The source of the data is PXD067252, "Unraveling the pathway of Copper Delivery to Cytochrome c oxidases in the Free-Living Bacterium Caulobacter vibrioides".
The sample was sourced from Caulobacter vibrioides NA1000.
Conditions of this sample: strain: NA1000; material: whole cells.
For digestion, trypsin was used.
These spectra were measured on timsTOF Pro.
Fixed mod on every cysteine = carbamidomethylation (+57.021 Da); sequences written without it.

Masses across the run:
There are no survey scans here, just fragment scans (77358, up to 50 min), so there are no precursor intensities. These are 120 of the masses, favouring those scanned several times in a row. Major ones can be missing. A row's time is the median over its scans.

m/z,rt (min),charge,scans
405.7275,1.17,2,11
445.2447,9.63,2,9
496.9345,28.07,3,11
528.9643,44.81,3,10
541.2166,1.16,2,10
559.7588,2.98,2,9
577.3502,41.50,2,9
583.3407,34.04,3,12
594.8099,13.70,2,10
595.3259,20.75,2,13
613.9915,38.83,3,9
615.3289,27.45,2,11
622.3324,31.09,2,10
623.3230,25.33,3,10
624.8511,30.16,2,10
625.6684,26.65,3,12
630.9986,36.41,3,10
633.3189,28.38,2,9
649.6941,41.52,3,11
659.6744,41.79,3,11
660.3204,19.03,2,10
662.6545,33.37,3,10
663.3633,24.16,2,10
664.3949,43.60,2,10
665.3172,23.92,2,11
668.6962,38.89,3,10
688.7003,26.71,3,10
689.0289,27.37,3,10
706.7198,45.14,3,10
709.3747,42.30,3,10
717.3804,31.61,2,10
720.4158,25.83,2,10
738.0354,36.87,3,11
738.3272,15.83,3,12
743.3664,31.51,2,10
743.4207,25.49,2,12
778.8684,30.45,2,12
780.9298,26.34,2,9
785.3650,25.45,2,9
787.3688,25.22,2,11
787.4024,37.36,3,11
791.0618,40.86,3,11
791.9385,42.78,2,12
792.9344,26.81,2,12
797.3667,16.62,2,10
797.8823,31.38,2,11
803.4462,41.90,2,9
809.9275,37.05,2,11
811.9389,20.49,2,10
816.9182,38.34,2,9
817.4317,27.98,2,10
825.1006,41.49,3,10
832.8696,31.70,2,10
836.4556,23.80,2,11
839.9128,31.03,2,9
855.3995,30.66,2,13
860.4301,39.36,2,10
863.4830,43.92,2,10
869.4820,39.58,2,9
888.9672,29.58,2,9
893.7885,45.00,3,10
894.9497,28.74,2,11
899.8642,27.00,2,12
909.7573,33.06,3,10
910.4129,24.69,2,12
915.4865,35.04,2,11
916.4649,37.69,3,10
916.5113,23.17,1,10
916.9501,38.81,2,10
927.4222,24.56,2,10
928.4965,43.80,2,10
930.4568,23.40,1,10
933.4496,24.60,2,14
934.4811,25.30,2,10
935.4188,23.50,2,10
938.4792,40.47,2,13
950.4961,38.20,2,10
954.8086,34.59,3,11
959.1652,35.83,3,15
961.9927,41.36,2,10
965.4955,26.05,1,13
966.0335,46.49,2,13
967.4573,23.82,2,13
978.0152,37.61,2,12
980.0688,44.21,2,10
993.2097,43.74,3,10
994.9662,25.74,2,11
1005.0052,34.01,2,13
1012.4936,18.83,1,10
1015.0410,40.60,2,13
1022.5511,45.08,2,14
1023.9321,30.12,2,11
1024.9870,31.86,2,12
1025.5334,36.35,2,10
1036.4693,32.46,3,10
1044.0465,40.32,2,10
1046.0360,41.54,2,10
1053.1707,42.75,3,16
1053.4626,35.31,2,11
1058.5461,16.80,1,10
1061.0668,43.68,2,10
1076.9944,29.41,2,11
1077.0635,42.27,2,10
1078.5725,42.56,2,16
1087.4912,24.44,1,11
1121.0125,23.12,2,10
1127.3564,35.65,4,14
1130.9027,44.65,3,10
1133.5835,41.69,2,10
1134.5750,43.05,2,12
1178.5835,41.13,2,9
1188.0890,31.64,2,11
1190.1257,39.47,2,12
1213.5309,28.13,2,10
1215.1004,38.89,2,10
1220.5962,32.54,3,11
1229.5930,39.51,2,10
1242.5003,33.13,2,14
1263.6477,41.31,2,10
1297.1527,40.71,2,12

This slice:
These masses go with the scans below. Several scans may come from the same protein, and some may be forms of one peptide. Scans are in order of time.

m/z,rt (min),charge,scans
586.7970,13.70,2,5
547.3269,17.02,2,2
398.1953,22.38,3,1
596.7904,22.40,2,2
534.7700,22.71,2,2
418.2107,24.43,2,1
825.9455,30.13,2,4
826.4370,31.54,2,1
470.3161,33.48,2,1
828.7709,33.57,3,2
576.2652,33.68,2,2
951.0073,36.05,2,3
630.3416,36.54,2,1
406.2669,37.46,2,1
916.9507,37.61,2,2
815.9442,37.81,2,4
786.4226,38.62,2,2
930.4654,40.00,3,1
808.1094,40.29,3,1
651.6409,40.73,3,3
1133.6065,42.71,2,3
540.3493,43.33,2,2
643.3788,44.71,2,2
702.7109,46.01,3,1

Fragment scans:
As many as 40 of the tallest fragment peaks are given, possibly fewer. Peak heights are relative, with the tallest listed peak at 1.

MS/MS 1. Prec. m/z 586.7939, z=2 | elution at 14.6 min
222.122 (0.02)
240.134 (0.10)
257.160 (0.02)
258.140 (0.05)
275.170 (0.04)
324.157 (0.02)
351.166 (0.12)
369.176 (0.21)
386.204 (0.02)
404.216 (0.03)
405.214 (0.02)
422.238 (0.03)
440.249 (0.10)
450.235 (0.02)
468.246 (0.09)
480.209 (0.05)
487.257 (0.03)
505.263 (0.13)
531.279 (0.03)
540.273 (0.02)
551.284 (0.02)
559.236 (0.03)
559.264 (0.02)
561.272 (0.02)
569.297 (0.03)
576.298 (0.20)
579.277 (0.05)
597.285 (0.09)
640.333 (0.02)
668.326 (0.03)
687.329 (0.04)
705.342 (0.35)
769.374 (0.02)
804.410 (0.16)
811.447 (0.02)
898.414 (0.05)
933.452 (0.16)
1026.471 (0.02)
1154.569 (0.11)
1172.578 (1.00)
Best match: [Gln->pyro-Glu]-QKEVEATEQK
Posterior probability: 0.99
Ion assignments: [(222.122, "b2-H2O"), (240.134, "b2"), (257.160, "y2-H2O"), (275.170, "y2"), (351.166, "b3-H2O"), (369.176, "b3"), (386.204, "y3-H2O"), (404.216, "y3"), (440.249, "a4"), (450.235, "b4-H2O"), (468.246, "b4"), (487.257, "y4-H2O"), (505.263, "y4"), (531.279, "y9++"), (569.297, "a5"), (576.298, "y5"), (579.277, "b5-H2O"), (597.285, "b5"), (640.333, "a6"), (668.326, "b6"), (687.329, "y6-H2O"), (705.342, "y6"), (769.374, "b7"), (804.410, "y7"), (898.414, "b8"), (933.452, "y8"), (1026.471, "b9"), (1172.578, "p")]

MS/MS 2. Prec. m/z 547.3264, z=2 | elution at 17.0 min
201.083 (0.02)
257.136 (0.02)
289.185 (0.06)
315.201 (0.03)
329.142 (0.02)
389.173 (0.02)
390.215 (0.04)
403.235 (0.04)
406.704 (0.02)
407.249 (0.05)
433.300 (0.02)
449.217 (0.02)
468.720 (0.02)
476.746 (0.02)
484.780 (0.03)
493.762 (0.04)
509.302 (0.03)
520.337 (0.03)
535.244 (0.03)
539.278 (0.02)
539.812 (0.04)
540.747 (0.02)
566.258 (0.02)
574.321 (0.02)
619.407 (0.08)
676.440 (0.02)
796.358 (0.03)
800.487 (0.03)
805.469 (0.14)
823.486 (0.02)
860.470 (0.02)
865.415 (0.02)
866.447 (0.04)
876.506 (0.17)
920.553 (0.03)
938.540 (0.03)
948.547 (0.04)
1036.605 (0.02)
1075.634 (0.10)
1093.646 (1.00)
Best match: RHLLVGEAAK
Posterior probability: 0.99
Ion assignments: [(289.185, "y3"), (403.235, "b7++"), (407.249, "b3"), (520.337, "b4"), (574.321, "y6"), (619.407, "b5"), (800.487, "y8"), (805.469, "b7"), (876.506, "b8"), (1093.646, "p")]

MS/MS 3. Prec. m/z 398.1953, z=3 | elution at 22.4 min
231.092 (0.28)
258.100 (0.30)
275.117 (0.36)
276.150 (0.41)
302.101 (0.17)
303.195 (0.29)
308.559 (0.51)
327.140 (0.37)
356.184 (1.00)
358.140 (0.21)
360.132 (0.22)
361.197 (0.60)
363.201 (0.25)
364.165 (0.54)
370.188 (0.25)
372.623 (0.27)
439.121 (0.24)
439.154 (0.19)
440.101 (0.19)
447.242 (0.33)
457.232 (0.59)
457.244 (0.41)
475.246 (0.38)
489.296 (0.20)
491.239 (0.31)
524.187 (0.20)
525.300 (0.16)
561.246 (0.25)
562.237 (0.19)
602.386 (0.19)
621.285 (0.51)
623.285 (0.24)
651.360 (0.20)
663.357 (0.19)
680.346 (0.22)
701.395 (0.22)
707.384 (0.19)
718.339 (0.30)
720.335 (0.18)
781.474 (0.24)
Best match: HHVTPMEWR
Posterior probability: 0.90
Ion assignments: [(356.184, "b3-H2O"), (361.197, "y2"), (457.232, "b4-H2O"), (475.246, "b4"), (621.285, "y4"), (718.339, "y5")]

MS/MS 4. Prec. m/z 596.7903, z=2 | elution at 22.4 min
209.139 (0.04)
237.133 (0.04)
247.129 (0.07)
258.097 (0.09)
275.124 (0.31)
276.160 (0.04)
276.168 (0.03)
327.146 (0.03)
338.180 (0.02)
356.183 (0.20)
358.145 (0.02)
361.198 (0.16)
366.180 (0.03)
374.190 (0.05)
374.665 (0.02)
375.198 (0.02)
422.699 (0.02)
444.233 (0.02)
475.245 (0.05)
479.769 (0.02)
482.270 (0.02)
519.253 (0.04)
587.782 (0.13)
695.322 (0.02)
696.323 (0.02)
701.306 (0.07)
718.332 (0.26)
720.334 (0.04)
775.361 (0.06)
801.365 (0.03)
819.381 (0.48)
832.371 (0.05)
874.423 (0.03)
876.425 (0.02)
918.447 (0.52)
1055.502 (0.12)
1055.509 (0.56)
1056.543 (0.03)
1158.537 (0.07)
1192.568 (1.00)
The same neutral mass as scan 3, at another charge and at about the same time. The peaks in common include that scan's b4, y2 and y5.
Best match: HHVTPMEWR
Posterior probability: 0.99
Ion assignments: [(209.139, "int HV-CO"), (237.133, "int HV"), (247.129, "a2"), (275.124, "b2"), (338.180, "int HVT"), (356.183, "b3-H2O"), (358.145, "int PME"), (361.198, "y2"), (374.190, "b3"), (475.245, "b4"), (519.253, "y8-H2O++"), (587.782, "p-H2O++"), (701.306, "y5-NH3"), (718.332, "y5"), (801.365, "y6-H2O"), (819.381, "y6"), (832.371, "b7"), (918.447, "y7"), (1055.509, "y8"), (1192.568, "p")]

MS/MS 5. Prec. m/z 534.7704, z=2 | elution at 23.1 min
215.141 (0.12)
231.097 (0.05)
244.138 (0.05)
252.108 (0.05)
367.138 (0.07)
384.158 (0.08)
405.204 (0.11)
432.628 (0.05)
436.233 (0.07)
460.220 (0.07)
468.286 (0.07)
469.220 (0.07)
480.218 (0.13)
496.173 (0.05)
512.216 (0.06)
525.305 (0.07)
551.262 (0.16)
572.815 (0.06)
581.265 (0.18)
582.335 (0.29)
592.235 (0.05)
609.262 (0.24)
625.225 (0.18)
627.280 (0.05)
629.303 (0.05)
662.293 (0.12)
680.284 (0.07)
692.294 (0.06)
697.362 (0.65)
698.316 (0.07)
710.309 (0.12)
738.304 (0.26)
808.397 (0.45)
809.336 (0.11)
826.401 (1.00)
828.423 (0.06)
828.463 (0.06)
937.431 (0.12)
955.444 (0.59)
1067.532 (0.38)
Best match: unassigned

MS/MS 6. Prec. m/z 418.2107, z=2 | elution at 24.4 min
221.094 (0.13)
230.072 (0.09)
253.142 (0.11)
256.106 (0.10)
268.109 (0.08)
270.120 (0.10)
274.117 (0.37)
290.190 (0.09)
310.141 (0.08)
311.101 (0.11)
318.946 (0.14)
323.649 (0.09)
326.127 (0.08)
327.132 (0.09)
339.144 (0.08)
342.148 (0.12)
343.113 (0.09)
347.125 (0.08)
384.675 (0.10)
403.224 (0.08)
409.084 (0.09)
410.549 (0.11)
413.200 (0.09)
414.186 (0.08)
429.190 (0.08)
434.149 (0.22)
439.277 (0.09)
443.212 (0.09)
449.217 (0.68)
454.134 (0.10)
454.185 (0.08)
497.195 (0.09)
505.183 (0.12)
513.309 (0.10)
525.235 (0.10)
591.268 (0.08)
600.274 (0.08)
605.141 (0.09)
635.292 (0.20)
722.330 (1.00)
Best match: ISWCAAK
Posterior probability: 0.95
Ion assignments: [(434.149, "int SWC"), (449.217, "y4"), (505.183, "int SWCA"), (635.292, "y5"), (722.330, "y6")]

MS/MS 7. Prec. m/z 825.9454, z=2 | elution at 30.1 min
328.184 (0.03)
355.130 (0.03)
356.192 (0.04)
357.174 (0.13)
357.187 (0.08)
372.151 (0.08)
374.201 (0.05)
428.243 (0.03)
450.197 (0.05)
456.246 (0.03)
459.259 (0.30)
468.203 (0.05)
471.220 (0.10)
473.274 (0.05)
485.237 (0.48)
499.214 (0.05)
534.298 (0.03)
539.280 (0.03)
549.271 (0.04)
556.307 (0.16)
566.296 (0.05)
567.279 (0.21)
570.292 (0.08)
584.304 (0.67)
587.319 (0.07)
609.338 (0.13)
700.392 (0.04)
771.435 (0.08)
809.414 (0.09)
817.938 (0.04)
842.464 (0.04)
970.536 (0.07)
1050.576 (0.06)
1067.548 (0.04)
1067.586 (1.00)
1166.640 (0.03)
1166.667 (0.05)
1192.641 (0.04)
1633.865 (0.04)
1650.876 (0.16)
Best match: LDQQVPGAAALQPTNK
Posterior probability: 0.99
Ion assignments: [(356.192, "int QQV"), (357.174, "b3"), (372.151, "int DQQ"), (459.259, "y4"), (468.203, "b4-NH3"), (471.220, "int DQQV"), (485.237, "b4"), (534.298, "y11++"), (556.307, "a5"), (566.296, "b5-H2O"), (567.279, "b5-NH3"), (570.292, "y5-NH3"), (584.304, "b5"), (587.319, "y5"), (700.392, "y6"), (771.435, "y7"), (809.414, "b8"), (842.464, "y8"), (970.536, "y10"), (1050.576, "y11-NH3"), (1067.586, "y11"), (1166.640, "y12"), (1192.641, "b12"), (1650.876, "p")]

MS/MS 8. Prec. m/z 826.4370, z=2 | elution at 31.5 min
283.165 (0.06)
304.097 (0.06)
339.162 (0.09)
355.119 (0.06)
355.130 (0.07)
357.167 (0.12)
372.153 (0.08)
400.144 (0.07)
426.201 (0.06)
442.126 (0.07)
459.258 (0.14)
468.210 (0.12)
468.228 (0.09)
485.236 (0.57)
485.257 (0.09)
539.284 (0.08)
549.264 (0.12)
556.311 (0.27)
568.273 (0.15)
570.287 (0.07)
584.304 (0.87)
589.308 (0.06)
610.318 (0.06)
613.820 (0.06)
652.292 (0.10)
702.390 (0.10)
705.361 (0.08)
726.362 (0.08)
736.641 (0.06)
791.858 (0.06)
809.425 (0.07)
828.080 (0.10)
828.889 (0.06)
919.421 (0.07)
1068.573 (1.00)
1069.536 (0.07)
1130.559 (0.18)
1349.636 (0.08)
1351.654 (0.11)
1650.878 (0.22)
Against scan 7, this peptide measures about 0.98 Da heavier. Recurring here: that scan's b4, b5, b8 and y4. Moved by the same mass: scan 7's y11 to 1068.573.
Best match: LDQQVPGAAALQ[Deamidated]PTNK
Posterior probability: 0.75
Ion assignments: [(339.162, "b3-H2O"), (372.153, "int DQQ"), (459.258, "y4"), (468.210, "b4-NH3"), (485.236, "b4"), (556.311, "a5"), (570.287, "y5-H2O"), (584.304, "b5"), (809.425, "b8"), (1068.573, "y11")]

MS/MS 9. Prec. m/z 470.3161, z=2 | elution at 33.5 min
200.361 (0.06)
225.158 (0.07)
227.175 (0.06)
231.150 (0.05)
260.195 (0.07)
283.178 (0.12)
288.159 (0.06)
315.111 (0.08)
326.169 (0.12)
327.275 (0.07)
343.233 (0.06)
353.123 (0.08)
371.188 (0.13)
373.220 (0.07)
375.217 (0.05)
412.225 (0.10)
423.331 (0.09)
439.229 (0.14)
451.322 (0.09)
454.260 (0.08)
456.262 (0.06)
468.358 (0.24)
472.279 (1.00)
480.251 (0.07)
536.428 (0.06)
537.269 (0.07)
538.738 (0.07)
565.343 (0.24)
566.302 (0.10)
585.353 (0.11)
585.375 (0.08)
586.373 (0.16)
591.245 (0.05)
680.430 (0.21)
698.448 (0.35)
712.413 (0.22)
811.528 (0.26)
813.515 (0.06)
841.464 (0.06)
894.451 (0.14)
Best match: KILIPDLK
Posterior probability: 0.99
Ion assignments: [(225.158, "b2-NH3"), (227.175, "int IL"), (260.195, "y2"), (326.169, "int IPD"), (327.275, "a3"), (375.217, "y3"), (451.322, "b4-NH3"), (454.260, "y4-H2O"), (468.358, "b4"), (472.279, "y4"), (585.353, "y5"), (680.430, "b6"), (698.448, "y6"), (811.528, "y7")]

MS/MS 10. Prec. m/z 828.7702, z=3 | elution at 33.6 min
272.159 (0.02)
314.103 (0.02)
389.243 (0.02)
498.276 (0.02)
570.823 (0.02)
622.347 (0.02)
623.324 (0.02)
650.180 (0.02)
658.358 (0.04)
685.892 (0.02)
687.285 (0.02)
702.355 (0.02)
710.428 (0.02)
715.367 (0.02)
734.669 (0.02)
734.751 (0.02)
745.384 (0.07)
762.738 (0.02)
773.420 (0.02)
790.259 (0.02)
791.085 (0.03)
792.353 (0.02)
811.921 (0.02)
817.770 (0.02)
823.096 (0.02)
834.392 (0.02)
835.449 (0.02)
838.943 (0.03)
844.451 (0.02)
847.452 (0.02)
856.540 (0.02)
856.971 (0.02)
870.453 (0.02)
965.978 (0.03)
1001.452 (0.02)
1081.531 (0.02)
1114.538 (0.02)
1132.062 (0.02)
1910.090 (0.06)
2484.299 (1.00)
Best match: NGDASEIKGELKPSTLVSPGDTIR
Posterior probability: 0.90
Ion assignments: [(658.358, "y6"), (685.892, "y13++"), (687.285, "b7"), (745.384, "y7"), (811.921, "b16-H2O++"), (823.096, "p-NH3+++"), (835.449, "y16++"), (844.451, "y8"), (870.453, "b17++"), (1001.452, "b10"), (1114.538, "b11"), (2484.299, "p")]

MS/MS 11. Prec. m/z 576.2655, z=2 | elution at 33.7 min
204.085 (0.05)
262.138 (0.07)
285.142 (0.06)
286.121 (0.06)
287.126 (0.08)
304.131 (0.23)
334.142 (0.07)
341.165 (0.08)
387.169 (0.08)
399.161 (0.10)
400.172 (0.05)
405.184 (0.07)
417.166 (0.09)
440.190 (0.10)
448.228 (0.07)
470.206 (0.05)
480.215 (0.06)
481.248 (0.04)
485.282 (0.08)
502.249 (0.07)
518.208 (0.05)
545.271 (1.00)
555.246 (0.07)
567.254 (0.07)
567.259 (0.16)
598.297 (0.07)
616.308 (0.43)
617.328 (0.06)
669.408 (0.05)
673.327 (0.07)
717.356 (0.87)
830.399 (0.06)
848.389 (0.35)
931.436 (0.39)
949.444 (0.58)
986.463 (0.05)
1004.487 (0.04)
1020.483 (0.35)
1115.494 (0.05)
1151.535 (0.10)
Best match: MATMTAPWDK
Posterior probability: 0.99
Ion assignments: [(262.138, "y2"), (286.121, "b3-H2O"), (304.131, "b3"), (334.142, "int TMT"), (417.166, "b4-H2O"), (470.206, "int APWD"), (518.208, "b5-H2O"), (545.271, "y4"), (567.259, "p-H2O++"), (598.297, "y5-H2O"), (616.308, "y5"), (717.356, "y6"), (848.389, "y7"), (931.436, "y8-H2O"), (949.444, "y8"), (1020.483, "y9")]

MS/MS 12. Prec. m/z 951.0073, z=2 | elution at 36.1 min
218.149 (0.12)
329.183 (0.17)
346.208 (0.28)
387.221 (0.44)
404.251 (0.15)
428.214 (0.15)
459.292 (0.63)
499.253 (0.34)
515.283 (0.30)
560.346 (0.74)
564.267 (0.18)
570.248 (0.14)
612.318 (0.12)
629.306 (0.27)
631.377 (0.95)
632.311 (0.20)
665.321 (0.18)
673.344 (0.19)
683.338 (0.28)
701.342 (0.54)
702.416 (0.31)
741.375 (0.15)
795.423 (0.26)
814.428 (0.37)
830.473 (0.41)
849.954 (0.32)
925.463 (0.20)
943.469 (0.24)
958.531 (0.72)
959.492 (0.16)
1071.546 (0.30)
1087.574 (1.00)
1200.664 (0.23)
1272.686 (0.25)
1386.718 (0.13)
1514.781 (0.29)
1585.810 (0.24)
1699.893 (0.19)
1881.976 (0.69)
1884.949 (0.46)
Best match: TTIAQDALEQQAATLQAK
Posterior probability: 0.99
Ion assignments: [(218.149, "y2"), (329.183, "y3-NH3"), (346.208, "y3"), (387.221, "b4"), (428.214, "int IAQD"), (459.292, "y4"), (499.253, "int LEQQ"), (515.283, "b5"), (560.346, "y5"), (631.377, "y6"), (683.338, "b7-H2O"), (701.342, "b7"), (702.416, "y7"), (814.428, "b8"), (830.473, "y8"), (849.954, "y16++"), (925.463, "b9-H2O"), (943.469, "b9"), (958.531, "y9"), (1087.574, "y10"), (1200.664, "y11"), (1386.718, "y13"), (1514.781, "y14"), (1585.810, "y15")]

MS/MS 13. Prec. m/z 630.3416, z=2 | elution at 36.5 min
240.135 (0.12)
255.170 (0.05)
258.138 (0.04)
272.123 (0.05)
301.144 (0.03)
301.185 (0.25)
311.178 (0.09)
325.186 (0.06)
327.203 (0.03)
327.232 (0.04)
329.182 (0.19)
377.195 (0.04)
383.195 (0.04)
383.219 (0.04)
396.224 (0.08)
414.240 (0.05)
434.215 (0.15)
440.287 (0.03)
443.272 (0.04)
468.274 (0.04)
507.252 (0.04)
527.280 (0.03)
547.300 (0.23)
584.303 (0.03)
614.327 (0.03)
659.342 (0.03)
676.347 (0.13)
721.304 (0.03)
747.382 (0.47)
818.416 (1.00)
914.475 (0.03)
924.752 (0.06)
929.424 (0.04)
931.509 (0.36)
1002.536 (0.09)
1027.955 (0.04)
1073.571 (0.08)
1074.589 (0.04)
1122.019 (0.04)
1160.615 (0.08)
Best match: VSAAIAAEIGAMR
Posterior probability: 0.99
Ion assignments: [(240.135, "b3-H2O"), (272.123, "int AAE"), (301.185, "a4"), (327.203, "int AAIA"), (329.182, "b4"), (377.195, "y3"), (434.215, "y4"), (547.300, "y5"), (676.347, "y6"), (747.382, "y7"), (818.416, "y8"), (914.475, "y9-NH3"), (931.509, "y9"), (1002.536, "y10"), (1073.571, "y11"), (1160.615, "y12")]

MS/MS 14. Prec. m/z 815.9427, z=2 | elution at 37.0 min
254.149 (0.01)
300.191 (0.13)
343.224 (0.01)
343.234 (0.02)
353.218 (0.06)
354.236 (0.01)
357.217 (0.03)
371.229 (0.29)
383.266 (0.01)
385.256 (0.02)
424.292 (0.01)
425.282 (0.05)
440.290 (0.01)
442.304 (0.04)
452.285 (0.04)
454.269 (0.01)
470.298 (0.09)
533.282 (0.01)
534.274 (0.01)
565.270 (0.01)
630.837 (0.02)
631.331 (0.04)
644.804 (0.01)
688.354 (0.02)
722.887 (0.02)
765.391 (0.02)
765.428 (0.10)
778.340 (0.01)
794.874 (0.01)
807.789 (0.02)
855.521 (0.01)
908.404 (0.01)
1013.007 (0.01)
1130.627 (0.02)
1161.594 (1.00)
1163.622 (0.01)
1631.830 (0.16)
Best match: SVLAVPPSDPAPDLPR
Posterior probability: 0.90
Ion assignments: [(300.191, "b3"), (343.234, "a4"), (353.218, "b4-H2O"), (371.229, "b4"), (383.266, "int VLAV"), (385.256, "y3"), (442.304, "a5"), (452.285, "b5-H2O"), (470.298, "b5"), (630.837, "y12++"), (722.887, "y14++"), (765.428, "y7"), (1161.594, "y11")]

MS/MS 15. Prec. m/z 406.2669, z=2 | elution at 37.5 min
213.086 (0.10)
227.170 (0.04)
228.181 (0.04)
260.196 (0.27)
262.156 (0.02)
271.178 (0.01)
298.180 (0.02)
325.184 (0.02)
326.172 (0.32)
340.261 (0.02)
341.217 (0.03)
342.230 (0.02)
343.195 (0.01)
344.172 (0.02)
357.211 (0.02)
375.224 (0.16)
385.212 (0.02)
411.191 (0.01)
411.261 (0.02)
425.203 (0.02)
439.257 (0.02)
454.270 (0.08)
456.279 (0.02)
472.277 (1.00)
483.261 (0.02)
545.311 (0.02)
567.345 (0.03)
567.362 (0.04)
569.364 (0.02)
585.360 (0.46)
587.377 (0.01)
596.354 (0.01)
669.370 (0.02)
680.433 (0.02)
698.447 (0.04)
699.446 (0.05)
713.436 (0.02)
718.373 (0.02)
Against scan 9, this peptide measures about 128.10 Da lighter. Shared peaks include scan 9's y2, y3, y4, y5 and y6. Moved by the same mass: scan 9's b4 to 340.261 (b3 here).
Best match: ILIPDLK
Posterior probability: 0.99
Ion assignments: [(213.086, "int PD"), (260.196, "y2"), (326.172, "int IPD"), (340.261, "b3"), (341.217, "y6-NH3++"), (357.211, "y3-H2O"), (375.224, "y3"), (439.257, "int LIPD"), (454.270, "y4-H2O"), (472.277, "y4"), (567.345, "y5-H2O"), (585.360, "y5"), (680.433, "y6-H2O"), (698.447, "y6")]

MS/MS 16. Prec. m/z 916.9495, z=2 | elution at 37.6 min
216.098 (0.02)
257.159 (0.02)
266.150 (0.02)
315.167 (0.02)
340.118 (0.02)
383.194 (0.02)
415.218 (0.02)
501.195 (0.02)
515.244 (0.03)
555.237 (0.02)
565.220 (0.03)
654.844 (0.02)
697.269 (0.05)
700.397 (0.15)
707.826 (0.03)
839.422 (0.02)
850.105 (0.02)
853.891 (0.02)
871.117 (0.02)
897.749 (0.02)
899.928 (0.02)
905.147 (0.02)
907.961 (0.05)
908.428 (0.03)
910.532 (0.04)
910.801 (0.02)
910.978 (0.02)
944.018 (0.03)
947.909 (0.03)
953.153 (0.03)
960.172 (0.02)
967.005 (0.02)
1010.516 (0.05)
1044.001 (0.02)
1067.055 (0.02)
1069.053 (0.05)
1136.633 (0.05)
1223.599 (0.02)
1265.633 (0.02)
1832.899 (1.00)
Best match: no reliable match

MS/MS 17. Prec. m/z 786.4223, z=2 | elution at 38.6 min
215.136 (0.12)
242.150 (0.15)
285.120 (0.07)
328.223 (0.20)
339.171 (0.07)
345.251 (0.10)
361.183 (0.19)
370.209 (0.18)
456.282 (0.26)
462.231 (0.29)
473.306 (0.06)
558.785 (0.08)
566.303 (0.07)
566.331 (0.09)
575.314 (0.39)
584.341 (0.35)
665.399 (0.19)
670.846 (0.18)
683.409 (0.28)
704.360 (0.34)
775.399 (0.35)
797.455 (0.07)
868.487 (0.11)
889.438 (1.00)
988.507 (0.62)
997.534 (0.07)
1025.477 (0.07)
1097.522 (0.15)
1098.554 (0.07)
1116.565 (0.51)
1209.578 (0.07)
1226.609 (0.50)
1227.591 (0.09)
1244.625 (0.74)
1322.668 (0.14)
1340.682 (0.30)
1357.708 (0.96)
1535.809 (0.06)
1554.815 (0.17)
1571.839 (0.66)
Best match: TIIQQVNAELTGER
Posterior probability: 0.99
Ion assignments: [(215.136, "b2"), (242.150, "int IQ"), (328.223, "b3"), (361.183, "y3"), (370.209, "int IQQ"), (456.282, "b4"), (462.231, "y4"), (558.785, "y10++"), (566.331, "b5-H2O"), (575.314, "y5"), (584.341, "b5"), (665.399, "b6-H2O"), (670.846, "y12-NH3++"), (683.409, "b6"), (704.360, "y6"), (775.399, "y7"), (797.455, "b7"), (868.487, "b8"), (889.438, "y8"), (988.507, "y9"), (997.534, "b9"), (1098.554, "y10-H2O"), (1116.565, "y10"), (1226.609, "y11-H2O"), (1227.591, "y11-NH3"), (1244.625, "y11"), (1340.682, "y12-NH3"), (1357.708, "y12"), (1571.839, "p")]

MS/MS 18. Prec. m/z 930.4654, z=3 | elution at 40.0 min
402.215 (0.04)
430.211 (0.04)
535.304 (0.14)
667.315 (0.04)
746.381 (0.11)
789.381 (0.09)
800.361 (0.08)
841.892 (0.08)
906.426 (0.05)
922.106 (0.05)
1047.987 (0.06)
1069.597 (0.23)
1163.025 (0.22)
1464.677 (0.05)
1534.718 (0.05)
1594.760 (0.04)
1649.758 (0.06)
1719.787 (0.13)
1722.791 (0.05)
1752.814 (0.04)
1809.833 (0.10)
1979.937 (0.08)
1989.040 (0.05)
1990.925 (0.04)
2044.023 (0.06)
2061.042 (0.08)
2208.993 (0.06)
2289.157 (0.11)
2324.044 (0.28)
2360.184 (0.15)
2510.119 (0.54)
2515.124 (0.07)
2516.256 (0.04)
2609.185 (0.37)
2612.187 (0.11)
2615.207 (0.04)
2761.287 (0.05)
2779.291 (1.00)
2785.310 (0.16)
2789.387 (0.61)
Best match: MAAGVANDAGPGHMLAAGGAPLLSLQQDR
Posterior probability: 0.90
Ion assignments: [(430.211, "b5"), (535.304, "y9++"), (746.381, "y6"), (1069.597, "y9"), (1464.677, "b16"), (1649.758, "b19"), (1989.040, "y20"), (2044.023, "b23"), (2289.157, "y23"), (2360.184, "y24"), (2516.256, "y26"), (2789.387, "p")]

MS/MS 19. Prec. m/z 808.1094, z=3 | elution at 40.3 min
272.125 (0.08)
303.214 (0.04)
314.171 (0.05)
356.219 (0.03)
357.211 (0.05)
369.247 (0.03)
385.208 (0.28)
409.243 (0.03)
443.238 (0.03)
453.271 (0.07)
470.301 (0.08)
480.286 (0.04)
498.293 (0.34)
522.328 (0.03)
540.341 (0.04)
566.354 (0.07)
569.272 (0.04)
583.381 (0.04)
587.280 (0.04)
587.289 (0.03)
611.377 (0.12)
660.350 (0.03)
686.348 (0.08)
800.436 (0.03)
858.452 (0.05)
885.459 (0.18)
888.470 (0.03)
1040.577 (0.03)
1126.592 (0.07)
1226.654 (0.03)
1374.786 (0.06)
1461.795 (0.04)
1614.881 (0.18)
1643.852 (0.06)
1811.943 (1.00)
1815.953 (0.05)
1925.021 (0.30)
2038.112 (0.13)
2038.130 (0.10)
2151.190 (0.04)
Best match: AAELLLPAGPTYVGLAPGAGGQDKR
Posterior probability: 0.90
Ion assignments: [(272.125, "b3"), (303.214, "y2"), (314.171, "int AEL"), (356.219, "int ELL"), (357.211, "a4"), (385.208, "b4"), (443.238, "y9++"), (470.301, "a5"), (480.286, "b5-H2O"), (498.293, "b5"), (583.381, "a6"), (587.280, "int PAGPTY"), (611.377, "b6"), (660.350, "y6"), (686.348, "y14-NH3++"), (885.459, "y9"), (1126.592, "y12"), (1643.852, "y17"), (1811.943, "y19"), (1925.021, "y20"), (2038.112, "y21"), (2151.190, "y22")]

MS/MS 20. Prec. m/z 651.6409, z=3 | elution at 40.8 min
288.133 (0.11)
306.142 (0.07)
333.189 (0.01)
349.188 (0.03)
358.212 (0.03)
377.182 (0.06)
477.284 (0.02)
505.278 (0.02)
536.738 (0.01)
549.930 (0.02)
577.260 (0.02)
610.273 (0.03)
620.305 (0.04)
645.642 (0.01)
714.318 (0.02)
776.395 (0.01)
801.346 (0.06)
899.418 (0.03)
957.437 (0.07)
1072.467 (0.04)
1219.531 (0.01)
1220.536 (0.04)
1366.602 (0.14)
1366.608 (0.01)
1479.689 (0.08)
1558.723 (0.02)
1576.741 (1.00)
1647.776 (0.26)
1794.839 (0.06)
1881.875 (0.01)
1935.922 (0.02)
Best match: ASFAPLFFDGVSHDESAR
Posterior probability: 0.99
Ion assignments: [(288.133, "b3-H2O"), (306.142, "b3"), (333.189, "y3"), (349.188, "a4"), (358.212, "int PLF"), (377.182, "b4"), (505.278, "int PLFF"), (536.738, "y10++"), (549.930, "y15+++"), (577.260, "y5"), (610.273, "y11++"), (620.305, "int PLFFD"), (645.642, "p-H2O+++"), (714.318, "y6"), (801.346, "y7"), (957.437, "y9"), (1072.467, "y10"), (1219.531, "y11"), (1366.602, "y12"), (1479.689, "y13"), (1558.723, "y14-H2O"), (1576.741, "y14"), (1647.776, "y15"), (1794.839, "y16"), (1881.875, "y17")]

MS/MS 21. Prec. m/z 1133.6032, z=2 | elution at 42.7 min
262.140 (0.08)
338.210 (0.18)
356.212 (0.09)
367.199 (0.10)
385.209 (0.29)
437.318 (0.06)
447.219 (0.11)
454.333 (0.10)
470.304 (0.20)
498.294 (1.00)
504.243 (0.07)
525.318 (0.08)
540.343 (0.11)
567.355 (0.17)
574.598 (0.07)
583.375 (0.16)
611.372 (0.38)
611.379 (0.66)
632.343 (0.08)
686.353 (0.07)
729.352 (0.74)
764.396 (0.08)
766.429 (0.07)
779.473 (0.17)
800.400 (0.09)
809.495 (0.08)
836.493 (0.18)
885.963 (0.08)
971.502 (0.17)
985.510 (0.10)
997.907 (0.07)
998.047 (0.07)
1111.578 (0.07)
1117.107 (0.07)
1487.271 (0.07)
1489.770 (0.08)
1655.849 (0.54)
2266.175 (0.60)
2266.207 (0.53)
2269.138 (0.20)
Against scan 19, this peptide measures about 156.11 Da lighter. Recurring here: that scan's b4, b5 and b6. Shifted by that mass: scan 19's y6 to 504.243 (y5 here), y9 to 729.352 (y8 here), y19 to 1655.849 (y18 here).
Best match: AAELLLPAGPTYVGLAPGAGGQDK
Posterior probability: 0.90
Ion assignments: [(262.140, "y2"), (367.199, "b4-H2O"), (385.209, "b4"), (447.219, "y4"), (498.294, "b5"), (504.243, "y5"), (611.379, "b6"), (729.352, "y8"), (779.473, "b8"), (800.400, "y9"), (836.493, "b9"), (998.047, "y21++"), (1655.849, "y18"), (2266.207, "p")]

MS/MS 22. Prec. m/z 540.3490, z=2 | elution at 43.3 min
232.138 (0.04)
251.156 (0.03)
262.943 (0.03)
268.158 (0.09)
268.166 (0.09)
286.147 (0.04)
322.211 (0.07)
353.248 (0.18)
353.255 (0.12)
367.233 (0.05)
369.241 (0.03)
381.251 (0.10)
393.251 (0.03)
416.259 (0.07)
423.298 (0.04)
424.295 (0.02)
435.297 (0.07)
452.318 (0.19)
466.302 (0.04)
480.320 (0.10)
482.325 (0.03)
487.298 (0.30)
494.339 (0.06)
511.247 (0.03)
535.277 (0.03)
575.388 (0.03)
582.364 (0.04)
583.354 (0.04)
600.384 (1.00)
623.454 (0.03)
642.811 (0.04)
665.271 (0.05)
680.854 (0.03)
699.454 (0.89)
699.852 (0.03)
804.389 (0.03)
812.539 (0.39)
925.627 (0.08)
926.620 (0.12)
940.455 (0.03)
Best match: GPLLVIALAGR
Posterior probability: 0.99
Ion assignments: [(232.138, "y2"), (268.166, "b3"), (286.147, "y3-NH3"), (353.255, "a4"), (381.251, "b4"), (416.259, "y4"), (423.298, "int PLLV"), (480.320, "b5"), (487.298, "y5"), (575.388, "b6-H2O"), (583.354, "y6-NH3"), (600.384, "y6"), (699.454, "y7"), (812.539, "y8"), (925.627, "y9")]

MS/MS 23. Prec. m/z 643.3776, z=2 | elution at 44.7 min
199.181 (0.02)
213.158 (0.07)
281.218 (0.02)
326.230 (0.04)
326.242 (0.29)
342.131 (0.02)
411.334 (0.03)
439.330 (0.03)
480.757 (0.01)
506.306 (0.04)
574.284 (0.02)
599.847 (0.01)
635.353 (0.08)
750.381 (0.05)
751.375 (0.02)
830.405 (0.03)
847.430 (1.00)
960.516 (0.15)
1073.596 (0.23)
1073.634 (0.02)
Best match: VILIPDEFLAR
Posterior probability: 0.99
Ion assignments: [(213.158, "b2"), (326.242, "b3"), (342.131, "int PDE"), (411.334, "a4"), (439.330, "b4"), (480.757, "y8++"), (506.306, "y4"), (635.353, "y5"), (750.381, "y6"), (830.405, "y7-NH3"), (847.430, "y7"), (960.516, "y8"), (1073.596, "y9")]

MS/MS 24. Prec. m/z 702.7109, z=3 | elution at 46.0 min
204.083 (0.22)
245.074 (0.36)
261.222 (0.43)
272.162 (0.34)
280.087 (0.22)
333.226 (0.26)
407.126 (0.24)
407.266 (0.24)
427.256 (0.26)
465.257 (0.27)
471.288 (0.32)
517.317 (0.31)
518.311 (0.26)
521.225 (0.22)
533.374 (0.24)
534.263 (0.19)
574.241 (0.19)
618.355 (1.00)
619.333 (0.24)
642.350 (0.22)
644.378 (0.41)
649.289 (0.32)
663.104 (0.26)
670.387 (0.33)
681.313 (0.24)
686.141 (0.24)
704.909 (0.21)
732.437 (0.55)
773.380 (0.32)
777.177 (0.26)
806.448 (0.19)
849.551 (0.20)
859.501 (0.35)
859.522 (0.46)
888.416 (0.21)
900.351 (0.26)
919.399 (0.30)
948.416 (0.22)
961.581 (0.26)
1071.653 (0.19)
Best match: EDLYDAAASVLVGALTTAVAR
Posterior probability: 0.90
Ion assignments: [(245.074, "b2"), (272.162, "int TAV"), (517.317, "y5"), (521.225, "b4"), (618.355, "y6"), (859.501, "y9"), (1071.653, "y11")]

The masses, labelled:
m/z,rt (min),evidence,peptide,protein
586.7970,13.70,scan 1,[Gln->pyro-Glu]-QKEVEATEQK,OmpH-like outer membrane protein (A0A0H3C992)
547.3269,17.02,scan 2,RHLLVGEAAK,pgl
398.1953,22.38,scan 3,HHVTPMEWR,nadA
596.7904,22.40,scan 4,HHVTPMEWR,nadA
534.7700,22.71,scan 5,not assigned,-
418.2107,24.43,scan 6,ISWCAAK,ADP-heptose LPS heptosyltransferase (A0A0H3C9G5)
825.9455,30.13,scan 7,LDQQVPGAAALQPTNK,OmpH-like outer membrane protein (A0A0H3C992)
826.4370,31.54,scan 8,LDQQVPGAAALQ[Deamidated]PTNK (uncertain),"OmpH-like outer membrane protein (A0A0H3C992), if the peptide is right"
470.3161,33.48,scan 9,KILIPDLK,nadA
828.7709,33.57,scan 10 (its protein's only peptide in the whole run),NGDASEIKGELKPSTLVSPGDTIR,Polysaccharide export protein (A0A0H3C4L8) (rests on one peptide)
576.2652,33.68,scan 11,MATMTAPWDK,pgl
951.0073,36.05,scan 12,TTIAQDALEQQAATLQAK,OmpH-like outer membrane protein (A0A0H3C992)
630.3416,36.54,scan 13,VSAAIAAEIGAMR,Organic solvent resistance transport system permease (A0A0H3CEF2)
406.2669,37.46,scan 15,ILIPDLK,nadA
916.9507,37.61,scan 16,not assigned,-
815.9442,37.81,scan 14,SVLAVPPSDPAPDLPR,pgl
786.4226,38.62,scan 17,TIIQQVNAELTGER,OmpH-like outer membrane protein (A0A0H3C992)
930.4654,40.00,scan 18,MAAGVANDAGPGHMLAAGGAPLLSLQQDR,ADP-heptose LPS heptosyltransferase (A0A0H3C9G5)
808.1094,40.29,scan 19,AAELLLPAGPTYVGLAPGAGGQDKR,ADP-heptose LPS heptosyltransferase (A0A0H3C9G5)
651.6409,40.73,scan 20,ASFAPLFFDGVSHDESAR,pgl
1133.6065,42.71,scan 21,AAELLLPAGPTYVGLAPGAGGQDK,ADP-heptose LPS heptosyltransferase (A0A0H3C9G5)
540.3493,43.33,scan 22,GPLLVIALAGR,ADP-heptose LPS heptosyltransferase (A0A0H3C9G5)
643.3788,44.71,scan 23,VILIPDEFLAR,nadA
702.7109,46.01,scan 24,EDLYDAAASVLVGALTTAVAR,pgl

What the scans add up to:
- Scans 1, 7, 12 and 17: 4 peptides of OmpH-like outer membrane protein (CCNA_01991, A0A0H3C992). These scans cover residues 69-82, 97-114, 126-135 and 197-212 of its 212 residues. Scan 8 may belong here too.
- Scans 2, 11, 14, 20 and 24: 5 peptides of 6-phosphogluconolactonase (pgl, Q9A6N1). These scans cover residues 15-35, 56-65, 90-117 and 163-178 of its 232 residues.
- Scans 3, 4, 9, 15 and 23: 4 peptides of Quinolinate synthase (nadA, B8H2F3). These scans cover residues 33-41, 117-124 and 189-199 of its 367 residues.
- Scans 6, 18, 19, 21 and 22: 5 peptides of ADP-heptose LPS heptosyltransferase (CCNA_01930, A0A0H3C9G5). These scans cover residues 36-42, 158-182 and 239-278 of its 323 residues.